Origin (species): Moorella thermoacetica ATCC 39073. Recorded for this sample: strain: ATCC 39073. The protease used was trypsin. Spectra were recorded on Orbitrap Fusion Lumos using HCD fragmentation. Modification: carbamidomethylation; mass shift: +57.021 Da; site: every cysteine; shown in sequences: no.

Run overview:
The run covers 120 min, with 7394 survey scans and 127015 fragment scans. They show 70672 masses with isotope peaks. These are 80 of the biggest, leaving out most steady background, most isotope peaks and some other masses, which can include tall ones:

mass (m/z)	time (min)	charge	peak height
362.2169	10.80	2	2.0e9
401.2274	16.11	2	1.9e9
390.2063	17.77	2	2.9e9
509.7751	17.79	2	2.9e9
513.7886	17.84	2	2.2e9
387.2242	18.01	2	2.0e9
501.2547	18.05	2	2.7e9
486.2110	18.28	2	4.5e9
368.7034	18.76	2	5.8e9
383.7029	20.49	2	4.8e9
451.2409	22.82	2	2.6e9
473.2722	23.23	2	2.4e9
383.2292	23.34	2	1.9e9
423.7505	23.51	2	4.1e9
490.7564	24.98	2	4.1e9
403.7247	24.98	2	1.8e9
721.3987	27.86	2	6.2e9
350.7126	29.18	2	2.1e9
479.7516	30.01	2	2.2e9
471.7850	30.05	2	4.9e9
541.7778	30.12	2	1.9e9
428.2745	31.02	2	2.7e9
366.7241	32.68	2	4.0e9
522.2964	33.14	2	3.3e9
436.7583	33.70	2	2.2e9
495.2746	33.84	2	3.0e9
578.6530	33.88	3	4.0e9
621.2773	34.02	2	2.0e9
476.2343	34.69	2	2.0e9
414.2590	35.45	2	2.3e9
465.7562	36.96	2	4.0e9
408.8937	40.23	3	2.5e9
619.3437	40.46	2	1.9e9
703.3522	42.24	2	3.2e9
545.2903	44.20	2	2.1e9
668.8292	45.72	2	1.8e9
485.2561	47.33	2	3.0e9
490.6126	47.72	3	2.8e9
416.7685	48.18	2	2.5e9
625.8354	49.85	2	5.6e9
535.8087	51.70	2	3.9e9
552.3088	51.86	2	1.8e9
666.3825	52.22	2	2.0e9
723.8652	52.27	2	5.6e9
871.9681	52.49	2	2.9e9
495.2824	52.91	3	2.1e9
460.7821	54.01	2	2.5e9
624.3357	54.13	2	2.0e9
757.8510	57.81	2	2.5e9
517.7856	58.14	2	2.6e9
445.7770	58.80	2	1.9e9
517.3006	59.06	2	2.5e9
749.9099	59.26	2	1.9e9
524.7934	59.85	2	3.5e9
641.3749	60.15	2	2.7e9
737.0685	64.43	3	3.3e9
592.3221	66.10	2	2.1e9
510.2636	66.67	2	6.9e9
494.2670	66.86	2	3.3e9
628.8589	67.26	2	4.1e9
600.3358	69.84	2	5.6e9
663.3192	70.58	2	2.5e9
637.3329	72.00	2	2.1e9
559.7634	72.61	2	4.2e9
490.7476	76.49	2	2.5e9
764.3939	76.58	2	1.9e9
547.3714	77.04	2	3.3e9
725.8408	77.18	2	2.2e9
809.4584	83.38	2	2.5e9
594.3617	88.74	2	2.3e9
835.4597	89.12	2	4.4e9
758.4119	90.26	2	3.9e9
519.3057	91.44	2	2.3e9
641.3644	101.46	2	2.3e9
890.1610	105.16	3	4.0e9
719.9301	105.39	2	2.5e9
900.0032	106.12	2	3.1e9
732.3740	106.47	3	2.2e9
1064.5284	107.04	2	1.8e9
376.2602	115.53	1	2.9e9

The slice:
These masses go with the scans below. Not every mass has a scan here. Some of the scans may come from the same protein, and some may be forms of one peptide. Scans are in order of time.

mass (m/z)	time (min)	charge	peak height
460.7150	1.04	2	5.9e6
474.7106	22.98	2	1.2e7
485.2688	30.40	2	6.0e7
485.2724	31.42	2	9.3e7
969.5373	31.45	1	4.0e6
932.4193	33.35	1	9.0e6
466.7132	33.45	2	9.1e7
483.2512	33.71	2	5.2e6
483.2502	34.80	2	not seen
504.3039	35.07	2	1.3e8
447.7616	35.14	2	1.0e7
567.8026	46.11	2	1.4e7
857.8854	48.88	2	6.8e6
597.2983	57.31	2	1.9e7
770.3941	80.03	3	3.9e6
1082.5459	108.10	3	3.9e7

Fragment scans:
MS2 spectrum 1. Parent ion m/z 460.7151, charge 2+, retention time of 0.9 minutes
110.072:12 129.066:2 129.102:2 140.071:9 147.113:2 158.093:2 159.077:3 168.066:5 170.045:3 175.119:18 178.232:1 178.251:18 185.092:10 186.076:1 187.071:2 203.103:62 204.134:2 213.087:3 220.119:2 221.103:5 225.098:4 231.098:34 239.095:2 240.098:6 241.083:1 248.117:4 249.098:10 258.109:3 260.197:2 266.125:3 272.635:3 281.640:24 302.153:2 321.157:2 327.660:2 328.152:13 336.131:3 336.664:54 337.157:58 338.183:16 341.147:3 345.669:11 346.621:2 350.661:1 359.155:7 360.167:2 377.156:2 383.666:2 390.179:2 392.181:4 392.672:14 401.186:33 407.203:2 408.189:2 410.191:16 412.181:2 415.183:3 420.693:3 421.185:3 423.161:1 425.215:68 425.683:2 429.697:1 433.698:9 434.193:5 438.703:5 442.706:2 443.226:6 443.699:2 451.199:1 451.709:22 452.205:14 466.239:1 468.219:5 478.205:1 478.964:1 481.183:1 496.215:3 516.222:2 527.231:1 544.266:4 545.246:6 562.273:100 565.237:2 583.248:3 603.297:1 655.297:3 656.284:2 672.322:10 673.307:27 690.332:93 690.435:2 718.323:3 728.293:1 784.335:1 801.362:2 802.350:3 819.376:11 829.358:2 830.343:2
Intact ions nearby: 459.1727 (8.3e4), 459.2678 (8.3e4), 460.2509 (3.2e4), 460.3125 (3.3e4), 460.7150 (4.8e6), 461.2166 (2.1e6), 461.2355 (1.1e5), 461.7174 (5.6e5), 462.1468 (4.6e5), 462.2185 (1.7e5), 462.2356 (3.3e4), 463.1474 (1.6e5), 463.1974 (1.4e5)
Fragment annotation:
175.119 → y1 +R
338.183 → y2 +Y
425.215 → y3 +S
562.273 → y4 +H
281.640 → y4²⁺
690.332 → y5 +Q
345.669 → y5²⁺
819.376 → y6 +E
410.191 → y6²⁺
231.098 → b2 +TE
359.155 → b3 +Q
496.215 → b4 +H
583.248 → b5 +S
158.093 → y1-NH3
321.157 → y2-NH3
407.203 → y3-H2O
408.189 → y3-NH3
544.266 → y4-H2O
545.246 → y4-NH3
272.635 → y4-H2O²⁺
672.322 → y5-H2O
673.307 → y5-NH3
336.664 → y5-H2O²⁺
337.157 → y5-NH3²⁺
801.362 → y6-H2O
802.350 → y6-NH3
401.186 → y6-H2O²⁺
213.087 → b2-H2O
341.147 → b3-H2O
478.205 → b4-H2O
240.098 → b4-NH3²⁺
565.237 → b5-H2O
203.103 → a2
468.219 → a4
451.709 → prec-H2O²⁺
452.205 → prec-NH3²⁺
225.098 → int(HS)
258.109 → int(EQ)
266.125 → int(QH)
516.222 → int(QHSY)
110.072 → immonium H
Peptide candidates:
* TEQHSYR (99%)

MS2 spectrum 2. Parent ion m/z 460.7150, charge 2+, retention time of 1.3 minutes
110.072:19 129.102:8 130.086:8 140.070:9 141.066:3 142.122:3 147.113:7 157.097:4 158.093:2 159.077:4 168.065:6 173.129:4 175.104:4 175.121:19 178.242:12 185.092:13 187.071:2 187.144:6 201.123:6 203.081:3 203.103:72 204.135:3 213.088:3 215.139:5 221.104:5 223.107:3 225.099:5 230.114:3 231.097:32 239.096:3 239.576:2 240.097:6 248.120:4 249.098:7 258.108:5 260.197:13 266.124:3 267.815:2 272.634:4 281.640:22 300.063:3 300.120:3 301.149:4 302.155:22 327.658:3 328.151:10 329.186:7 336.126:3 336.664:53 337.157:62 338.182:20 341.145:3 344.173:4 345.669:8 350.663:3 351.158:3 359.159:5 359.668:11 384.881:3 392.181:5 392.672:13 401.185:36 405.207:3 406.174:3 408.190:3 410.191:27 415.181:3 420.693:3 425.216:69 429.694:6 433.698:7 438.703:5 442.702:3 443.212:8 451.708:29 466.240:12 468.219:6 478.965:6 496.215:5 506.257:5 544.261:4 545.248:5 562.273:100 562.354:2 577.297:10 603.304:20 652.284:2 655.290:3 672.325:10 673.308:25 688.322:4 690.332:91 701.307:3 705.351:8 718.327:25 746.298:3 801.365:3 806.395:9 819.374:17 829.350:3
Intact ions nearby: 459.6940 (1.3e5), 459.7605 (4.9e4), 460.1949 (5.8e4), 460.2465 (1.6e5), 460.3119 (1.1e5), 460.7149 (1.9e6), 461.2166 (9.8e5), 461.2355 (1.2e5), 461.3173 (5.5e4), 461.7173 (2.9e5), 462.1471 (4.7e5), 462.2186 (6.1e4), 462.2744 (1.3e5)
The same precursor as scan 1 and at about the same time. Recurring here: that scan's y2, y3, y4, y4²⁺, y5, y5²⁺, y6 and y6²⁺.
Fragment annotation:
175.121 → y1 +R
338.182 → y2 +Y
425.216 → y3 +S
562.273 → y4 +H
281.640 → y4²⁺
690.332 → y5 +Q
345.669 → y5²⁺
819.374 → y6 +E
410.191 → y6²⁺
231.097 → b2 +TE
359.159 → b3 +Q
496.215 → b4 +H
158.093 → y1-NH3
408.190 → y3-NH3
544.261 → y4-H2O
545.248 → y4-NH3
272.634 → y4-H2O²⁺
672.325 → y5-H2O
673.308 → y5-NH3
336.664 → y5-H2O²⁺
337.157 → y5-NH3²⁺
801.365 → y6-H2O
401.185 → y6-H2O²⁺
213.088 → b2-H2O
341.145 → b3-H2O
240.097 → b4-NH3²⁺
203.103 → a2
468.219 → a4
451.708 → prec-H2O²⁺
225.099 → int(HS)
230.114 → int(EQ-CO)
258.108 → int(EQ)
266.124 → int(QH)
110.072 → immonium H
Peptide candidates:
* TEQHSYR (99%)

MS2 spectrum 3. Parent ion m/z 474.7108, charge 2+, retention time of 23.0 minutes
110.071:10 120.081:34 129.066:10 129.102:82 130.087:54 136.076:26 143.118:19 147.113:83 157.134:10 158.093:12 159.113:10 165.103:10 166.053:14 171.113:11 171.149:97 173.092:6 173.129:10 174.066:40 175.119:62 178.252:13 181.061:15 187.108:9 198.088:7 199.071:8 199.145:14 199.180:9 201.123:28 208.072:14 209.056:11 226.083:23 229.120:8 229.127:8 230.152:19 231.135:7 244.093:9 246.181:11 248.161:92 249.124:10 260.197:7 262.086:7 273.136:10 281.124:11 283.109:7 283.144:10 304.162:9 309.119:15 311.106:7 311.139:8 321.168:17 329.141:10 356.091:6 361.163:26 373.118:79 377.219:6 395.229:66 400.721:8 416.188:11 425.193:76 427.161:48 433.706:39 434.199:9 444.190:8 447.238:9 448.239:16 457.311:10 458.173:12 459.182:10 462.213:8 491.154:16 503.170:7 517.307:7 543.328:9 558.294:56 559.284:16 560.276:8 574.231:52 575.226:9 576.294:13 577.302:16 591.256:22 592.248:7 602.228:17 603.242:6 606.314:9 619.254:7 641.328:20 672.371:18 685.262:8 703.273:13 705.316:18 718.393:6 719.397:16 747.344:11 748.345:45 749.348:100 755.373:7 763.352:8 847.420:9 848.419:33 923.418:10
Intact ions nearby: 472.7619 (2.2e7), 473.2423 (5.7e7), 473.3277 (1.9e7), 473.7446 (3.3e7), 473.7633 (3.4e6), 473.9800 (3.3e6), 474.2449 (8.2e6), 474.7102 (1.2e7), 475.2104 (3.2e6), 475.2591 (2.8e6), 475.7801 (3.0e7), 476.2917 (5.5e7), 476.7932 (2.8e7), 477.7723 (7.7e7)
Fragment annotation:
147.113 → y1 +K
248.161 → y2 +T
395.229 → y3 +F
558.294 → y4 +Y
244.093 → b2 +EN
129.102 → y1-H2O
130.087 → y1-NH3
230.152 → y2-H2O
231.135 → y2-NH3
377.219 → y3-H2O
641.328 → y5-CH4SO
755.373 → y6-CH4SO
226.083 → b2-H2O
373.118 → b3-H2O
458.173 → int(M[+15.9949]YF)
120.081 → immonium F
136.076 → immonium Y
Peptide candidates:
* ENM[+15.9949]YFTK (99%)

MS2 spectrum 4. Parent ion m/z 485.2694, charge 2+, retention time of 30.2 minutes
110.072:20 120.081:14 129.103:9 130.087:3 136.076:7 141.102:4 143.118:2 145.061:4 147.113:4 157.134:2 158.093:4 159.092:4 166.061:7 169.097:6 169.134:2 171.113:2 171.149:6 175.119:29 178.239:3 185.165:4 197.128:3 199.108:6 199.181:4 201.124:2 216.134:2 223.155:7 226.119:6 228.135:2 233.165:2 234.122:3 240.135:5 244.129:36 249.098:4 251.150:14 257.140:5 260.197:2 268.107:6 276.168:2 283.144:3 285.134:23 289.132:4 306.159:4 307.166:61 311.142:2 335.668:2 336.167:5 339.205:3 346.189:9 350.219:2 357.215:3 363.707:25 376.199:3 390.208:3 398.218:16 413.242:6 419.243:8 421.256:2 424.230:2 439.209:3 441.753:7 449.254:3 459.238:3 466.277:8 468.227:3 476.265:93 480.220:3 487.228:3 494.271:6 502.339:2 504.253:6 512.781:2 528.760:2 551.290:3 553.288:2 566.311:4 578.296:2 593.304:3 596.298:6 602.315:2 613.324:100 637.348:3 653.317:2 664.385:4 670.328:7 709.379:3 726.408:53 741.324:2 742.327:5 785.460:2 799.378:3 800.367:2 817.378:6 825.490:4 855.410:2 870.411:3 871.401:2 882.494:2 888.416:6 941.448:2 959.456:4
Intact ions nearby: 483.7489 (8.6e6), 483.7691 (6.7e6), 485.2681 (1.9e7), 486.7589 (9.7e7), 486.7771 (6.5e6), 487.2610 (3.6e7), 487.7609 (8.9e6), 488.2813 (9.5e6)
Fragment annotation:
175.119 → y1 +R
306.159 → y2 +M
419.243 → y3 +L
476.265 → y4 +G
613.324 → y5 +H
307.166 → y5²⁺
726.408 → y6 +L
363.707 → y6²⁺
413.242 → y7²⁺ +V
882.494 → y8 +G
441.753 → y8²⁺
145.061 → b2 +SG
244.129 → b3 +V
357.215 → b4 +L
494.271 → b5 +H
551.290 → b6 +G
158.093 → y1-NH3
289.132 → y2-NH3
459.238 → y4-NH3
596.298 → y5-NH3
709.379 → y6-NH3
226.119 → b3-H2O
339.205 → b4-H2O
216.134 → a3
466.277 → a5
143.118 → int(GL-CO)
171.113 → int(GL)
223.155 → int(LH-CO)
251.150 → int(LH)
350.219 → int(VLH)
421.256 → int(LHGL)
110.072 → immonium H
Peptide candidates:
* SGVLHGLMR (99%)

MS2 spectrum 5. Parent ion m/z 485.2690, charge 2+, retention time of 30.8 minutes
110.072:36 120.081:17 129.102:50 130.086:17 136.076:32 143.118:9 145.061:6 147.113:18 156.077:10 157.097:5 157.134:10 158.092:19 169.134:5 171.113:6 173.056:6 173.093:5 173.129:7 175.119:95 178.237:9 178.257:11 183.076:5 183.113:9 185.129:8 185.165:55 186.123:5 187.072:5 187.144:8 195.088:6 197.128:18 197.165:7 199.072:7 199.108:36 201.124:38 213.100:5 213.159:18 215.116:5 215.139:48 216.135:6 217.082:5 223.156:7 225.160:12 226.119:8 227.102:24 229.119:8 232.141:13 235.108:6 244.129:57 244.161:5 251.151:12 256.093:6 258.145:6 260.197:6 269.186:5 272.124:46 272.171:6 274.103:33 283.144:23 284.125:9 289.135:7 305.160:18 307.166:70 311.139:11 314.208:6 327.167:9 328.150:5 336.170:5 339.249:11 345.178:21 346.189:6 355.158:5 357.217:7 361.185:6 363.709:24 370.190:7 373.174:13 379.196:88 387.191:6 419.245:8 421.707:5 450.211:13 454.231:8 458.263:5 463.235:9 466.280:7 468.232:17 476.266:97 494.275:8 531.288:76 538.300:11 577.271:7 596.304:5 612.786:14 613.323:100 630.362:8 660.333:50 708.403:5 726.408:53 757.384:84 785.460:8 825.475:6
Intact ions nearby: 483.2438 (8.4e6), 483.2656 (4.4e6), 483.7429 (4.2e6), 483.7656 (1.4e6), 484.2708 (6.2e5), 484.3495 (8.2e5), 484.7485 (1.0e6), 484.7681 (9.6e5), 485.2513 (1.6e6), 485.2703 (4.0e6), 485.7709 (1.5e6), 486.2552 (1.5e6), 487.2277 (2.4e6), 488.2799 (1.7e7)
The same precursor as scan 4. Shared peaks include that scan's b5, y1, y3, y4, y5, y5²⁺, y6 and y6²⁺.
Fragment annotation:
175.119 → y1 +R
419.245 → y3 +LM
476.266 → y4 +G
613.323 → y5 +H
307.166 → y5²⁺
726.408 → y6 +L
363.709 → y6²⁺
825.475 → y7 +V
145.061 → b2 +SG
244.129 → b3 +V
357.217 → b4 +L
494.275 → b5 +H
158.092 → y1-NH3
289.135 → y2-NH3
596.304 → y5-NH3
226.119 → b3-H2O
216.135 → a3
466.280 → a5
110.072 → immonium H
Peptide candidates:
* SGVLHGLMR (99%)
Further peaks fit a co-eluting peptide: LVPEGIEGR, 2+, precursor 485.27. Ions: b2 213.159, y2 232.141, y3 361.185, y5 531.288, y6 660.333, y7 757.384

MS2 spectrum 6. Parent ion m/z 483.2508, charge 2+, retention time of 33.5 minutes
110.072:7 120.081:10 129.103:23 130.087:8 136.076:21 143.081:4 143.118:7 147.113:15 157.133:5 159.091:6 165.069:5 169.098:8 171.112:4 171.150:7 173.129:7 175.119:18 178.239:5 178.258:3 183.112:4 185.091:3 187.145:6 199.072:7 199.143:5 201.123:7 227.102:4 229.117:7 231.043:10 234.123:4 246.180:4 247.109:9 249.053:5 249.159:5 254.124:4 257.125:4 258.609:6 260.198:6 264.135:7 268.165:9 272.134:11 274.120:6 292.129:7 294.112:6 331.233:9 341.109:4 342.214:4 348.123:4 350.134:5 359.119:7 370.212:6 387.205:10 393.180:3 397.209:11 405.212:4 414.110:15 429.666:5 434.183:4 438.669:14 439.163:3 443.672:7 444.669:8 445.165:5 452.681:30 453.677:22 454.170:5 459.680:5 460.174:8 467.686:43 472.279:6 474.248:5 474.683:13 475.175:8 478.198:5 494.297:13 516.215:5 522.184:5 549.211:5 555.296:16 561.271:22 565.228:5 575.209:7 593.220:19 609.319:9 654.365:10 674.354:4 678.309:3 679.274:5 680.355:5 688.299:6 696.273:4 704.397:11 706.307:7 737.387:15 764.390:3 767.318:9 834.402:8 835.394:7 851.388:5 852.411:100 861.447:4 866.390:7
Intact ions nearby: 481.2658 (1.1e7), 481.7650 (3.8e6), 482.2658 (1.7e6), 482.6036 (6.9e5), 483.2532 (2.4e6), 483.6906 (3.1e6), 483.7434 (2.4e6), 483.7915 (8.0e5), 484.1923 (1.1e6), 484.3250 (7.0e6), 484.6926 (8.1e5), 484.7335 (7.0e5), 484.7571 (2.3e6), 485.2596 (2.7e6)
Fragment annotation:
147.113 → y1 +K
260.198 → y2 +I
331.233 → y3 +A
494.297 → y4 +Y
609.319 → y5 +D
680.355 → y6 +A
737.387 → y7 +G
852.411 → y8 +D
229.117 → b2 +ID
706.307 → b7
129.103 → y1-H2O
130.087 → y1-NH3
834.402 → y8-H2O
835.394 → y8-NH3
688.299 → b7-H2O
201.123 → a2
678.309 → a7
474.248 → prec-H2O²⁺
350.134 → int(ADY)
359.119 → int(DGAD)
136.076 → immonium Y
Peptide candidates:
* IDGADYAIK (99%)

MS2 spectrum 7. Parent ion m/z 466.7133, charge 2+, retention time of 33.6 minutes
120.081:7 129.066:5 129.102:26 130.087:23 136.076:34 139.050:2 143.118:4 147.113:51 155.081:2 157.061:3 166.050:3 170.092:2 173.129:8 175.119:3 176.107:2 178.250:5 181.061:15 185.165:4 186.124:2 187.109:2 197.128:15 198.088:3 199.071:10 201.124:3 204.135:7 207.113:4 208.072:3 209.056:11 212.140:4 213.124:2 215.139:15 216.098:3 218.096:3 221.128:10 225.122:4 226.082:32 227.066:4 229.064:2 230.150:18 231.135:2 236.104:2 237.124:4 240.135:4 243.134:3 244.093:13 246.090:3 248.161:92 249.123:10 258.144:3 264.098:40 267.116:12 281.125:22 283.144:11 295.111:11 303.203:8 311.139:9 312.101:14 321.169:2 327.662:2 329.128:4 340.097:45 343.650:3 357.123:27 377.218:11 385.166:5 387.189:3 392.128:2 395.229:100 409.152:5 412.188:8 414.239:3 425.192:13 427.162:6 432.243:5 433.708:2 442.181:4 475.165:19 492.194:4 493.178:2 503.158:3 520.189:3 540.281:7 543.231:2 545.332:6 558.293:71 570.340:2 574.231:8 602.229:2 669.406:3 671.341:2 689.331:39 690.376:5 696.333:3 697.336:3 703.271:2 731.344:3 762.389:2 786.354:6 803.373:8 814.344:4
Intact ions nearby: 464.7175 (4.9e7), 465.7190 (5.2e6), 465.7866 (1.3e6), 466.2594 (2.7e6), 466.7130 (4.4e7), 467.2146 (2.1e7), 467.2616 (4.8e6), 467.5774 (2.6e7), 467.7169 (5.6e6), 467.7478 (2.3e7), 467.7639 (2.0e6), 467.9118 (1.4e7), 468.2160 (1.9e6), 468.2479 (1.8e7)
Compared with scan 3, this peptide measures about 16.00 Da lighter. Recurring here: scan 3's b2, y1, y2, y3 and y4.
Fragment annotation:
147.113 → y1 +K
248.161 → y2 +T
395.229 → y3 +F
558.293 → y4 +Y
689.331 → y5 +M
803.373 → y6 +N
244.093 → b2 +EN
129.102 → y1-H2O
130.087 → y1-NH3
230.150 → y2-H2O
231.135 → y2-NH3
377.218 → y3-H2O
540.281 → y4-H2O
786.354 → y6-NH3
226.082 → b2-H2O
227.066 → b2-NH3
357.123 → b3-H2O
520.189 → b4-H2O
216.098 → a2
218.096 → int(NM-CO)
221.128 → int(FT-CO)
246.090 → int(NM)
249.123 → int(FT)
267.116 → int(MY-CO)
283.144 → int(YF-CO)
295.111 → int(MY)
311.139 → int(YF)
409.152 → int(NMY)
412.188 → int(YFT)
442.181 → int(MYF)
543.231 → int(MYFT)
120.081 → immonium F
136.076 → immonium Y
Peptide candidates:
* ENMYFTK (99%)
Further peaks fit a co-eluting peptide: EIGSLEVGK, 2+, precursor 466.26. Ions: y2 204.135, b2 243.134, y3 303.203, b4 387.189, y4 432.243, y5 545.332

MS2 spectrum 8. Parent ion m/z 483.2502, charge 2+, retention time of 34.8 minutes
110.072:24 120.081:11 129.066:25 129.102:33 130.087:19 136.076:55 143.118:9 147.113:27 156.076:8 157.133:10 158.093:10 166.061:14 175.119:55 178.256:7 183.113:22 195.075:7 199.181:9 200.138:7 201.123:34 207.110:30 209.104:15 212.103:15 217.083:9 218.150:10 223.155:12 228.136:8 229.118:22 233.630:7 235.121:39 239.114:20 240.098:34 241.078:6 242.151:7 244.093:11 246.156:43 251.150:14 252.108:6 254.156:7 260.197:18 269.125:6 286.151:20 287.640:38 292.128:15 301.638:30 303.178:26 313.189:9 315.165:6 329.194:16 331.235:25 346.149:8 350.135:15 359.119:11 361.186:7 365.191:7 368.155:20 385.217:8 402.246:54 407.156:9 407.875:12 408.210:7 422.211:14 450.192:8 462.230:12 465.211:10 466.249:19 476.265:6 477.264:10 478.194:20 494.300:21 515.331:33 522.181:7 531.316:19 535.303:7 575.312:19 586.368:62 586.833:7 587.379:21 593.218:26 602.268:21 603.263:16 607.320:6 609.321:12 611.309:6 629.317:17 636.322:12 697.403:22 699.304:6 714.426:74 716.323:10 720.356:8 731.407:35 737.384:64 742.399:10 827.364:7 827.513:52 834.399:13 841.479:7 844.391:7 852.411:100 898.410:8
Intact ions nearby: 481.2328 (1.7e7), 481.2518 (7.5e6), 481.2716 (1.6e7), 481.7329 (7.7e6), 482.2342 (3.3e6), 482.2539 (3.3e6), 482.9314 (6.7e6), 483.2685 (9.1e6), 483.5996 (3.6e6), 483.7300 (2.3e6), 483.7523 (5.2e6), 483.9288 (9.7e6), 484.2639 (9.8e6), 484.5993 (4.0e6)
The same precursor as scan 6. Recurring here: that scan's b2, y1, y2, y3, y4, y5, y7 and y8.
Fragment annotation:
147.113 → y1 +K
260.197 → y2 +I
331.235 → y3 +A
494.300 → y4 +Y
609.321 → y5 +D
737.384 → y7 +GA
852.411 → y8 +D
229.118 → b2 +ID
129.102 → y1-H2O
130.087 → y1-NH3
720.356 → y7-NH3
834.399 → y8-H2O
201.123 → a2
244.093 → int(DGA)
350.135 → int(ADY)
359.119 → int(DGAD)
407.156 → int(GADY)
136.076 → immonium Y
Peptide candidates:
* IDGADYAIK (99%)

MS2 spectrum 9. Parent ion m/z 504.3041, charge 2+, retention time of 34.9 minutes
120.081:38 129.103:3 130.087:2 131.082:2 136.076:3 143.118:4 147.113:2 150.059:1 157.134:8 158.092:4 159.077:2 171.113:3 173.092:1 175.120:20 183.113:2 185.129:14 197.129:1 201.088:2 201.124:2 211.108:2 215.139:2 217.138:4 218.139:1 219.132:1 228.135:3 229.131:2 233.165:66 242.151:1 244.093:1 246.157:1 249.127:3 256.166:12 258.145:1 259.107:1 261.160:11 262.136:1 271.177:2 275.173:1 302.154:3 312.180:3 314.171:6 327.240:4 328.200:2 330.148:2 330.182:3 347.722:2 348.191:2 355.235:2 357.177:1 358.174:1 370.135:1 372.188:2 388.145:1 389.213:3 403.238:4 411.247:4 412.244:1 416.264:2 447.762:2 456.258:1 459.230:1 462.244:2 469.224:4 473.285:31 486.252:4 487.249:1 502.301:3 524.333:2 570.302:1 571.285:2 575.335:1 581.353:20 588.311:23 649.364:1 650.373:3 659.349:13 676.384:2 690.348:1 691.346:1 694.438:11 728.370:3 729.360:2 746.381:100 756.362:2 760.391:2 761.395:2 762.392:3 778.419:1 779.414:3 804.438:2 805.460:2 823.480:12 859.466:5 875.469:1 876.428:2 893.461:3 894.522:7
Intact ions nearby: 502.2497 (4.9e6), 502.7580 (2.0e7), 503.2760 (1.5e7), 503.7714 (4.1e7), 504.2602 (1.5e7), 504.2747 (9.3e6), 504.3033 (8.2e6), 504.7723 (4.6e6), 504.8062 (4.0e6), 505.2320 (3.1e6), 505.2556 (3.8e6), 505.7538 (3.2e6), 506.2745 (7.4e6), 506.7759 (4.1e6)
Fragment annotation:
175.120 → y1 +R
312.180 → y2 +H
411.247 → y3 +V
524.333 → y4 +L
581.353 → y5 +G
694.438 → y6 +L
347.722 → y6²⁺
823.480 → y7 +E
412.244 → y7²⁺
894.522 → y8 +A
447.762 → y8²⁺
185.129 → b2 +LA
314.171 → b3 +E
158.092 → y1-NH3
403.238 → y7-H2O²⁺
157.134 → a2
Peptide candidates:
* LAELGLVHR (99%)
Further peaks fit a co-eluting peptide: FISADGGIAR, 2+, precursor 503.77. Ions: y2 246.157, b2 261.160, b3 348.191, y4 416.264, y5 473.285, y6 588.311, y7 659.349, y8 746.381, y9 859.466

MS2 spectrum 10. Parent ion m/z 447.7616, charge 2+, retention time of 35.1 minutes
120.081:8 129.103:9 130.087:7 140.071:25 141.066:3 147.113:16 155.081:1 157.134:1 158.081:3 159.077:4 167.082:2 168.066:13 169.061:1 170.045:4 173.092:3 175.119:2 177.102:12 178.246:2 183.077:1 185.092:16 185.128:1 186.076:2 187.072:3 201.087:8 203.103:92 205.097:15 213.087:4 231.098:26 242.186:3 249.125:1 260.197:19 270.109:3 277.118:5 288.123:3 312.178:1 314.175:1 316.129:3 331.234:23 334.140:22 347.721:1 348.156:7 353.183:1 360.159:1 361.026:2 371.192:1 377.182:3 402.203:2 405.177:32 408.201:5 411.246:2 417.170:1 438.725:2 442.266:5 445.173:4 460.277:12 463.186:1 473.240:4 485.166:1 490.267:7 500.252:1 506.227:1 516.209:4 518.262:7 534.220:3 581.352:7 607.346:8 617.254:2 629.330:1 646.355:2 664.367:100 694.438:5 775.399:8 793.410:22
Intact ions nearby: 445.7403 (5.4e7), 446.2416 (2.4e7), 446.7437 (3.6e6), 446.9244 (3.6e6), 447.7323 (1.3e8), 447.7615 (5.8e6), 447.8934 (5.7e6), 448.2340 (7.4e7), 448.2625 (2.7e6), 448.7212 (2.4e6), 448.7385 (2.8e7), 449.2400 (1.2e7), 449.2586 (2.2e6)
Relative to scan 9, the neutral mass is about 113.09 Da lighter. Recurring here: that scan's y1, y2, y3, y5, y6 and y6²⁺. Shifted by that mass: that scan's b3 to 201.087 (b2 here).
Fragment annotation:
175.119 → y1 +R
312.178 → y2 +H
411.246 → y3 +V
581.352 → y5 +GL
694.438 → y6 +L
347.721 → y6²⁺
201.087 → b2 +AE
314.175 → b3 +L
371.192 → b4 +G
183.077 → b2-H2O
353.183 → b4-H2O
173.092 → a2
Peptide candidates:
* AELGLVHR (75%)

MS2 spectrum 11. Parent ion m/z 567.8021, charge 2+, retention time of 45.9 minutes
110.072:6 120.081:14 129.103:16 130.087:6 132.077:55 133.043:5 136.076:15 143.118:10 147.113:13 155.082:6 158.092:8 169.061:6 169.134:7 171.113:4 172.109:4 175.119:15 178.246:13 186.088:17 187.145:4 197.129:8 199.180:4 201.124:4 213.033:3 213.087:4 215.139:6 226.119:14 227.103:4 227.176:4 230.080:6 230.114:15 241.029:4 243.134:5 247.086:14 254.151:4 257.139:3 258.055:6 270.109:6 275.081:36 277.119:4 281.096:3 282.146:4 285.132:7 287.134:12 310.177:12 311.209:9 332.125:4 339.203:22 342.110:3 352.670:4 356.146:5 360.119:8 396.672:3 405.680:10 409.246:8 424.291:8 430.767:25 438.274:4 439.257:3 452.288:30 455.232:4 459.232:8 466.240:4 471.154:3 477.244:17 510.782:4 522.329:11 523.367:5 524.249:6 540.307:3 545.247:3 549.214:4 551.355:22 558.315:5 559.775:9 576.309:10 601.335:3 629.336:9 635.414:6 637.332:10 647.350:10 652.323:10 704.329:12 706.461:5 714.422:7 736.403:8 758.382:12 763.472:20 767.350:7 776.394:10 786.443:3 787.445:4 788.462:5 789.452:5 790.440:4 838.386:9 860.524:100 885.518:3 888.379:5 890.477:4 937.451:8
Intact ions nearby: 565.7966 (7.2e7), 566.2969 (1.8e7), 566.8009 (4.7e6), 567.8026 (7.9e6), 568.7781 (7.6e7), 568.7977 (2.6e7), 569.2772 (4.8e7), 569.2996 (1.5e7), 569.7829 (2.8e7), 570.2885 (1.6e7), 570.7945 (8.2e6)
Fragment annotation:
147.113 → y1 +K
310.177 → y2 +Y
409.246 → y3 +V
522.329 → y4 +L
635.414 → y5 +I
763.472 → y7 +GA
860.524 → y8 +P
430.767 → y8²⁺
510.782 → y9²⁺ +C
275.081 → b2 +NC
129.103 → y1-H2O
130.087 → y1-NH3
258.055 → b2-NH3
247.086 → a2
226.119 → int(PGA)
339.203 → int(PGAI)
452.288 → int(PGAIL)
551.355 → int(PGAILV)
133.043 → immonium C(cam)
136.076 → immonium Y
Peptide candidates:
* NCPGAILVYK (99%)

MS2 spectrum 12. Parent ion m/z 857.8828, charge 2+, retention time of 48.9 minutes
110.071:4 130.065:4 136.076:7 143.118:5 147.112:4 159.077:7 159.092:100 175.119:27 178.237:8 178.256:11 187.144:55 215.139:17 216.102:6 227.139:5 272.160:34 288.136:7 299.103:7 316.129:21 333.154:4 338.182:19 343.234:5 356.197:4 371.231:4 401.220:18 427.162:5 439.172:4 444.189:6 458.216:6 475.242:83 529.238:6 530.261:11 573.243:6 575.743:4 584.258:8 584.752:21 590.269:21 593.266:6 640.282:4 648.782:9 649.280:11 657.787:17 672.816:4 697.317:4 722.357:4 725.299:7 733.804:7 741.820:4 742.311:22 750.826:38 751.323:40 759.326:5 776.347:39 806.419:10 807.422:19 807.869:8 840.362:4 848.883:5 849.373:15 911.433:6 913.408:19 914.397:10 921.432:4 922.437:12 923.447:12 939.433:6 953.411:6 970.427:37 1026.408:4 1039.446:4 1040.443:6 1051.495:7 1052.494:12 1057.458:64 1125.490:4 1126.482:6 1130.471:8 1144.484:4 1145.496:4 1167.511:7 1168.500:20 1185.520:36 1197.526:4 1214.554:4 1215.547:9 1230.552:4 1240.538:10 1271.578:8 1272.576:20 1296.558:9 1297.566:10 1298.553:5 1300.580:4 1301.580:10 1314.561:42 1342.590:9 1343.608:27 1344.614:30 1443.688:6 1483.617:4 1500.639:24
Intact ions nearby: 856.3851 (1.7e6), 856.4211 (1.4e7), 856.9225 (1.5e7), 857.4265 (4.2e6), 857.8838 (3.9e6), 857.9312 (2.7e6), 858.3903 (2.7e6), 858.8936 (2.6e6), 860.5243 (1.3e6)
Fragment annotation:
175.119 → y1 +R
338.182 → y2 +Y
475.242 → y3 +H
590.269 → y4 +D
776.347 → y5 +W
913.408 → y6 +H
970.427 → y7 +G
1057.458 → y8 +S
529.238 → y8²⁺
1185.520 → y9 +Q
593.266 → y9²⁺
1314.561 → y10 +E
657.787 → y10²⁺
1500.639 → y11 +W
750.826 → y11²⁺
215.139 → b2 +TL
401.220 → b3 +W
530.261 → b4 +E
939.433 → b8
1240.538 → b10 +WD
458.216 → y3-NH3
573.243 → y4-NH3
759.326 → y5-NH3
953.411 → y7-NH3
1039.446 → y8-H2O
1040.443 → y8-NH3
1167.511 → y9-H2O
1168.500 → y9-NH3
584.258 → y9-H2O²⁺
584.752 → y9-NH3²⁺
1296.558 → y10-H2O
648.782 → y10-H2O²⁺
1483.617 → y11-NH3
741.820 → y11-H2O²⁺
742.311 → y11-NH3²⁺
187.144 → a2
911.433 → a8
848.883 → prec-H2O²⁺
849.373 → prec-NH3²⁺
288.136 → int(WE-CO)
316.129 → int(WE)
439.172 → int(HWD)
444.189 → int(WEQ)
110.071 → immonium H
136.076 → immonium Y
159.092 → immonium W
649.280 → y10-H2O²⁺ M+1
751.323 → y11²⁺ M+1
1297.566 → y10-H2O M+1
Peptide candidates:
* TLWEQSGHWDHYR (90%)

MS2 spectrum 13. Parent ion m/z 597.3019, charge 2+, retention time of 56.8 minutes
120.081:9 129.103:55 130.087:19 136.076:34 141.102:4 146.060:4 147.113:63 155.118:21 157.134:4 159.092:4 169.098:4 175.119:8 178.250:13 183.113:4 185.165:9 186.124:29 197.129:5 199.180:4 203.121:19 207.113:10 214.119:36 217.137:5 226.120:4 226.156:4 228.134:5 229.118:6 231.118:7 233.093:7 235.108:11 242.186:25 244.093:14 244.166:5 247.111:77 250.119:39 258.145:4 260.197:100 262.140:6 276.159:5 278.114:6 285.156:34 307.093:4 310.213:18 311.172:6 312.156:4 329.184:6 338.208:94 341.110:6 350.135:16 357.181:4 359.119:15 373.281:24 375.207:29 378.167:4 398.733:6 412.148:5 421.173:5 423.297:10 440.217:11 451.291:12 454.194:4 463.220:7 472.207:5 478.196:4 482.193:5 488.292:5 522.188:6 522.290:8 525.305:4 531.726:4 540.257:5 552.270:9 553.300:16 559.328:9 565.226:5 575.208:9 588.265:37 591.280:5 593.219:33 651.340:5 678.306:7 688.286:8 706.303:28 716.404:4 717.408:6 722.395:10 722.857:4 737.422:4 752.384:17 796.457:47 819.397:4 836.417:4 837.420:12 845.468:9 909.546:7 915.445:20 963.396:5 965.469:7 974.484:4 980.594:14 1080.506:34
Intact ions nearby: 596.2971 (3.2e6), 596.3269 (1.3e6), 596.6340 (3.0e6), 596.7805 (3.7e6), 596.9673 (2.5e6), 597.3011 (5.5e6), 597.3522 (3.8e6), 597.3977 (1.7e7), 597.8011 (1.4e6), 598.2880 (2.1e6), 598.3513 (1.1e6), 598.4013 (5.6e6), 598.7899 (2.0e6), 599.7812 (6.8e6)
Relative to scan 6, the neutral mass is about 228.10 Da heavier. The peaks in common include that scan's b2 and b7. Moved by the same mass: that scan's y1 to 375.207 (y3 here), y2 to 488.292 (y4 here), y3 to 559.328 (y5 here), y4 to 722.395 (y6 here), y5 to 837.420 (y7 here).
Fragment annotation:
247.111 → y2 +PM
375.207 → y3 +K
488.292 → y4 +I
559.328 → y5 +A
722.395 → y6 +Y
837.420 → y7 +D
965.469 → y9 +GA
1080.506 → y10 +D
229.118 → b2 +ID
357.181 → b4 +GA
472.207 → b5 +D
706.303 → b7 +YA
819.397 → b8 +I
454.194 → b5-H2O
688.286 → b7-H2O
258.145 → a3
329.184 → a4
136.076 → immonium Y
Peptide candidates:
* IDGADYAIKPM (90%)

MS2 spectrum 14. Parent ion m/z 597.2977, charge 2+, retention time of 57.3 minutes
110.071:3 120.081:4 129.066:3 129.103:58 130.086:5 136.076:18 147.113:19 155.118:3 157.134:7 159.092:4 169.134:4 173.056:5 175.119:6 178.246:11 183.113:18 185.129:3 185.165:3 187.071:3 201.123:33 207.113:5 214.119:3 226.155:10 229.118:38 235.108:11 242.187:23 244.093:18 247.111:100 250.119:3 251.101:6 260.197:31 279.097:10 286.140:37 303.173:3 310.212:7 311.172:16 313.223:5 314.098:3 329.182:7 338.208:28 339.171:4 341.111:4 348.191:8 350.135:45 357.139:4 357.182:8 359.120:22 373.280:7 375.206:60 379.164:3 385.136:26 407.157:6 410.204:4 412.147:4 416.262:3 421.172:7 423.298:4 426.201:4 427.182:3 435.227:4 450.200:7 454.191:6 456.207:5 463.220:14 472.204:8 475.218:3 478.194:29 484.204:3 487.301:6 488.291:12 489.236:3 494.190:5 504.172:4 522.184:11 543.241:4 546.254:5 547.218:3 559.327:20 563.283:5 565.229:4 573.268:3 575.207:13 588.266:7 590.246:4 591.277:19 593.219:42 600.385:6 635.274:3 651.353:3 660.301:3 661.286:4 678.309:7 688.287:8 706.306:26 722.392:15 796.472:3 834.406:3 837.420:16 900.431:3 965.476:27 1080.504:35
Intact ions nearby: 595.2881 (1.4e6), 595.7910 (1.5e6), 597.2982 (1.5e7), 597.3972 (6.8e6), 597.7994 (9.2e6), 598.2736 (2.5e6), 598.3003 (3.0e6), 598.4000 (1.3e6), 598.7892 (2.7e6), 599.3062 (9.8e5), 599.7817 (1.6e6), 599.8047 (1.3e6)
Same precursor as scan 13. Shared peaks include that scan's y2, y3, y4, y5, y6, y7, y9 and y10.
Fragment annotation:
247.111 → y2 +PM
375.206 → y3 +K
488.291 → y4 +I
559.327 → y5 +A
722.392 → y6 +Y
837.420 → y7 +D
965.476 → y9 +GA
1080.504 → y10 +D
229.118 → b2 +ID
286.140 → b3 +G
472.204 → b5 +AD
635.274 → b6 +Y
706.306 → b7 +A
410.204 → y7-H2O²⁺
454.191 → b5-H2O
688.287 → b7-H2O
201.123 → a2
678.309 → a7
244.093 → int(DGA)
313.223 → int(AIK)
348.191 → int(YAI)
350.135 → int(ADY)
359.120 → int(DGAD)
407.157 → int(GADY)
421.172 → int(ADYA)
463.220 → int(DYAI)
136.076 → immonium Y
Peptide candidates:
* IDGADYAIKPM (99%)

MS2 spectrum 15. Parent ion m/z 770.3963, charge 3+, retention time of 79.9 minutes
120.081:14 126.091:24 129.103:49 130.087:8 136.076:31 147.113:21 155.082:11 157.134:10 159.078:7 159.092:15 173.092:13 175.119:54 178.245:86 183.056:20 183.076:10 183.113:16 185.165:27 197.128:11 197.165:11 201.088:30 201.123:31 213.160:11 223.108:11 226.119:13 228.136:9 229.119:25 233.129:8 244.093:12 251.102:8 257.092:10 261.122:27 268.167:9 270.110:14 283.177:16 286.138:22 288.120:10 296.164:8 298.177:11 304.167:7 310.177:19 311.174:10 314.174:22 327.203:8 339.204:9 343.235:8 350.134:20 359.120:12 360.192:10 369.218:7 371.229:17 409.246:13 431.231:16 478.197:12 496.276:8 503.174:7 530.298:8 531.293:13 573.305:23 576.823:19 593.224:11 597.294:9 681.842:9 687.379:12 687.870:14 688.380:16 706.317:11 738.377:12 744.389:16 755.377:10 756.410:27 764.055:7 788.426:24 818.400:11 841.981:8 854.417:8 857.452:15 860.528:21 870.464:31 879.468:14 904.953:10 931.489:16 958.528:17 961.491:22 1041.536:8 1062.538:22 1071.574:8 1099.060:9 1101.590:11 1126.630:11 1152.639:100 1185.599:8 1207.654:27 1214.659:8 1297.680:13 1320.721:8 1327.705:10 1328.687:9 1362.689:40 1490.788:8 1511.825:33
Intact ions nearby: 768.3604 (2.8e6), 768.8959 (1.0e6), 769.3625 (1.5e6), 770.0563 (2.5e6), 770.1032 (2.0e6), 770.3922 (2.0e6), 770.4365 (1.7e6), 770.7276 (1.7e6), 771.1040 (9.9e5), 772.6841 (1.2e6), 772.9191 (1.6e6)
Against scan 13, the neutral mass is about 1115.58 Da heavier. The peaks in common include scan 13's b2. Moved by the same mass: scan 13's y2 to 1362.689 (y12 here), y3 to 1490.788 (y13 here).
Fragment annotation:
147.113 → y1 +K
310.177 → y2 +Y
409.246 → y3 +V
860.528 → y8
1362.689 → y12
681.842 → y12²⁺
1490.788 → y13 +K
229.119 → b2 +ID
286.138 → b3 +G
129.103 → y1-H2O
130.087 → y1-NH3
201.123 → a2
136.076 → immonium Y
Peptide candidates:
* IDGADYAIKPMNCPGAILVYK (90%)

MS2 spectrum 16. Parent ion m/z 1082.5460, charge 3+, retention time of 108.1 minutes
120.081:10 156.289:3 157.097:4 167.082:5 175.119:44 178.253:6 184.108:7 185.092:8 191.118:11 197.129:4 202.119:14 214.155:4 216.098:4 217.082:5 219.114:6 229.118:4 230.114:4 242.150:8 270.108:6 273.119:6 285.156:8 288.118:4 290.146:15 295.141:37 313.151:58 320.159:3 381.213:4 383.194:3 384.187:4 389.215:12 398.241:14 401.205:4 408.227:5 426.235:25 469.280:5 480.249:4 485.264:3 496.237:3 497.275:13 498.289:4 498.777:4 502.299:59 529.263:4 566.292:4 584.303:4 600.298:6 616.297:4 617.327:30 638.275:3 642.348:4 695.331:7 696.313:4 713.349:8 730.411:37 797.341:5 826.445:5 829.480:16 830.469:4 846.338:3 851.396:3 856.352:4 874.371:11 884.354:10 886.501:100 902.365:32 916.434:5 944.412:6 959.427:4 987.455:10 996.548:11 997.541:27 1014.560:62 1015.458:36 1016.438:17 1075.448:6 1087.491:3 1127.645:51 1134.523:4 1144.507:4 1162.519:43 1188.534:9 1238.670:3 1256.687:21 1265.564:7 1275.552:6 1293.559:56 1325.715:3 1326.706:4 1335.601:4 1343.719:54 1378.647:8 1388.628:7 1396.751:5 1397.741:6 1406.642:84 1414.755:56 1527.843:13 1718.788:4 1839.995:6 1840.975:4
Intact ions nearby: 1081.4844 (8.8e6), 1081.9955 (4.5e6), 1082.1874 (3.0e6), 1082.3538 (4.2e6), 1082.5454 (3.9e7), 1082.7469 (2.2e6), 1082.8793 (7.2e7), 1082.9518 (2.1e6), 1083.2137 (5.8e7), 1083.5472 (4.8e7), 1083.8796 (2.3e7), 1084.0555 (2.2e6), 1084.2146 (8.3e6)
Fragment annotation:
175.119 → y1 +R
290.146 → y2 +D
389.215 → y3 +V
502.299 → y4 +L
617.327 → y5 +D
730.411 → y6 +I
829.480 → y7 +V
886.501 → y8 +G
1014.560 → y9 +Q
1127.645 → y10 +I
1256.687 → y11 +E
1343.719 → y12 +S
1414.755 → y13 +A
1527.843 → y14 +I
1839.995 → y17 +PSQ
219.114 → b2 +AF
320.159 → b3 +T
902.365 → b8
1015.458 → b9 +I
1162.519 → b10 +F
1293.559 → b11 +M
1406.642 → b12 +L
1718.788 → b15 +PSQ
916.434 → b16²⁺ +I
273.119 → y2-NH3
600.298 → y5-NH3
996.548 → y9-H2O
997.541 → y9-NH3
498.777 → y9-H2O²⁺
1238.670 → y11-H2O
1325.715 → y12-H2O
1396.751 → y13-H2O
1397.741 → y13-NH3
884.354 → b8-H2O
1144.507 → b10-H2O
1275.552 → b11-H2O
638.275 → b11-H2O²⁺
1388.628 → b12-H2O
191.118 → a2
874.371 → a8
987.455 → a9
1134.523 → a10
1265.564 → a11
1378.647 → a12
157.097 → int(GV)
167.082 → int(PS-H2O)
185.092 → int(PS)
202.119 → int(TQ-CO)
214.155 → int(QI-CO)
216.098 → int(SQ)
217.082 → int(SE)
229.118 → int(ID)
230.114 → int(TQ)
242.150 → int(QI)
270.108 → int(ASE-H2O)
285.156 → int(QGV)
288.118 → int(ASE)
295.141 → int(PSQ-H2O)
313.151 → int(PSQ)
398.241 → int(IQGV)
401.205 → int(IASE)
426.235 → int(LPSQ)
497.275 → int(PSQIA)
529.263 → int(HIFM)
584.303 → int(PSQIAS)
120.081 → immonium F
Peptide candidates:
* AFTQDDSHIFMLPSQIASEIQGVIDLVDR (99%)

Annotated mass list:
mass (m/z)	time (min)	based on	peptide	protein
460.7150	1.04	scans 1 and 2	TEQHSYR	thrS
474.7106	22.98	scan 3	ENM[+15.9949]YFTK	thrS
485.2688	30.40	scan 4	SGVLHGLMR	thrS
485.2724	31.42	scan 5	SGVLHGLMR	thrS
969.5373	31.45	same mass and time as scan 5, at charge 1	SGVLHGLMR	thrS
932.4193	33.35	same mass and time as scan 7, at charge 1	ENMYFTK	thrS
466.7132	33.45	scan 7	ENMYFTK	thrS
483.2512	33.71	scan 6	IDGADYAIK	thrS
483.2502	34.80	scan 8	IDGADYAIK	thrS
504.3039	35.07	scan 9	LAELGLVHR	thrS
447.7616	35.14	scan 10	AELGLVHR (uncertain)	thrS, if the peptide is right
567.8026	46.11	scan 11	NCPGAILVYK	thrS
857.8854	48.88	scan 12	TLWEQSGHWDHYR	thrS
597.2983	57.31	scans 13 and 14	IDGADYAIKPM	thrS
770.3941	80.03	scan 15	IDGADYAIKPMNCPGAILVYK	thrS
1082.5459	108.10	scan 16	AFTQDDSHIFMLPSQIASEIQGVIDLVDR	thrS

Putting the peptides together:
- Scans 1, 2, 3, 4, 5, 6, 7, 8, 9, 11, 12, 13, 14, 15 and 16: 10 peptides of Threonine--tRNA ligase (thrS, Q2RHM9). These scans cover residues 300-347, 353-361, 365-373 and 376-404 of its 633 residues. Scan 10 may belong here too.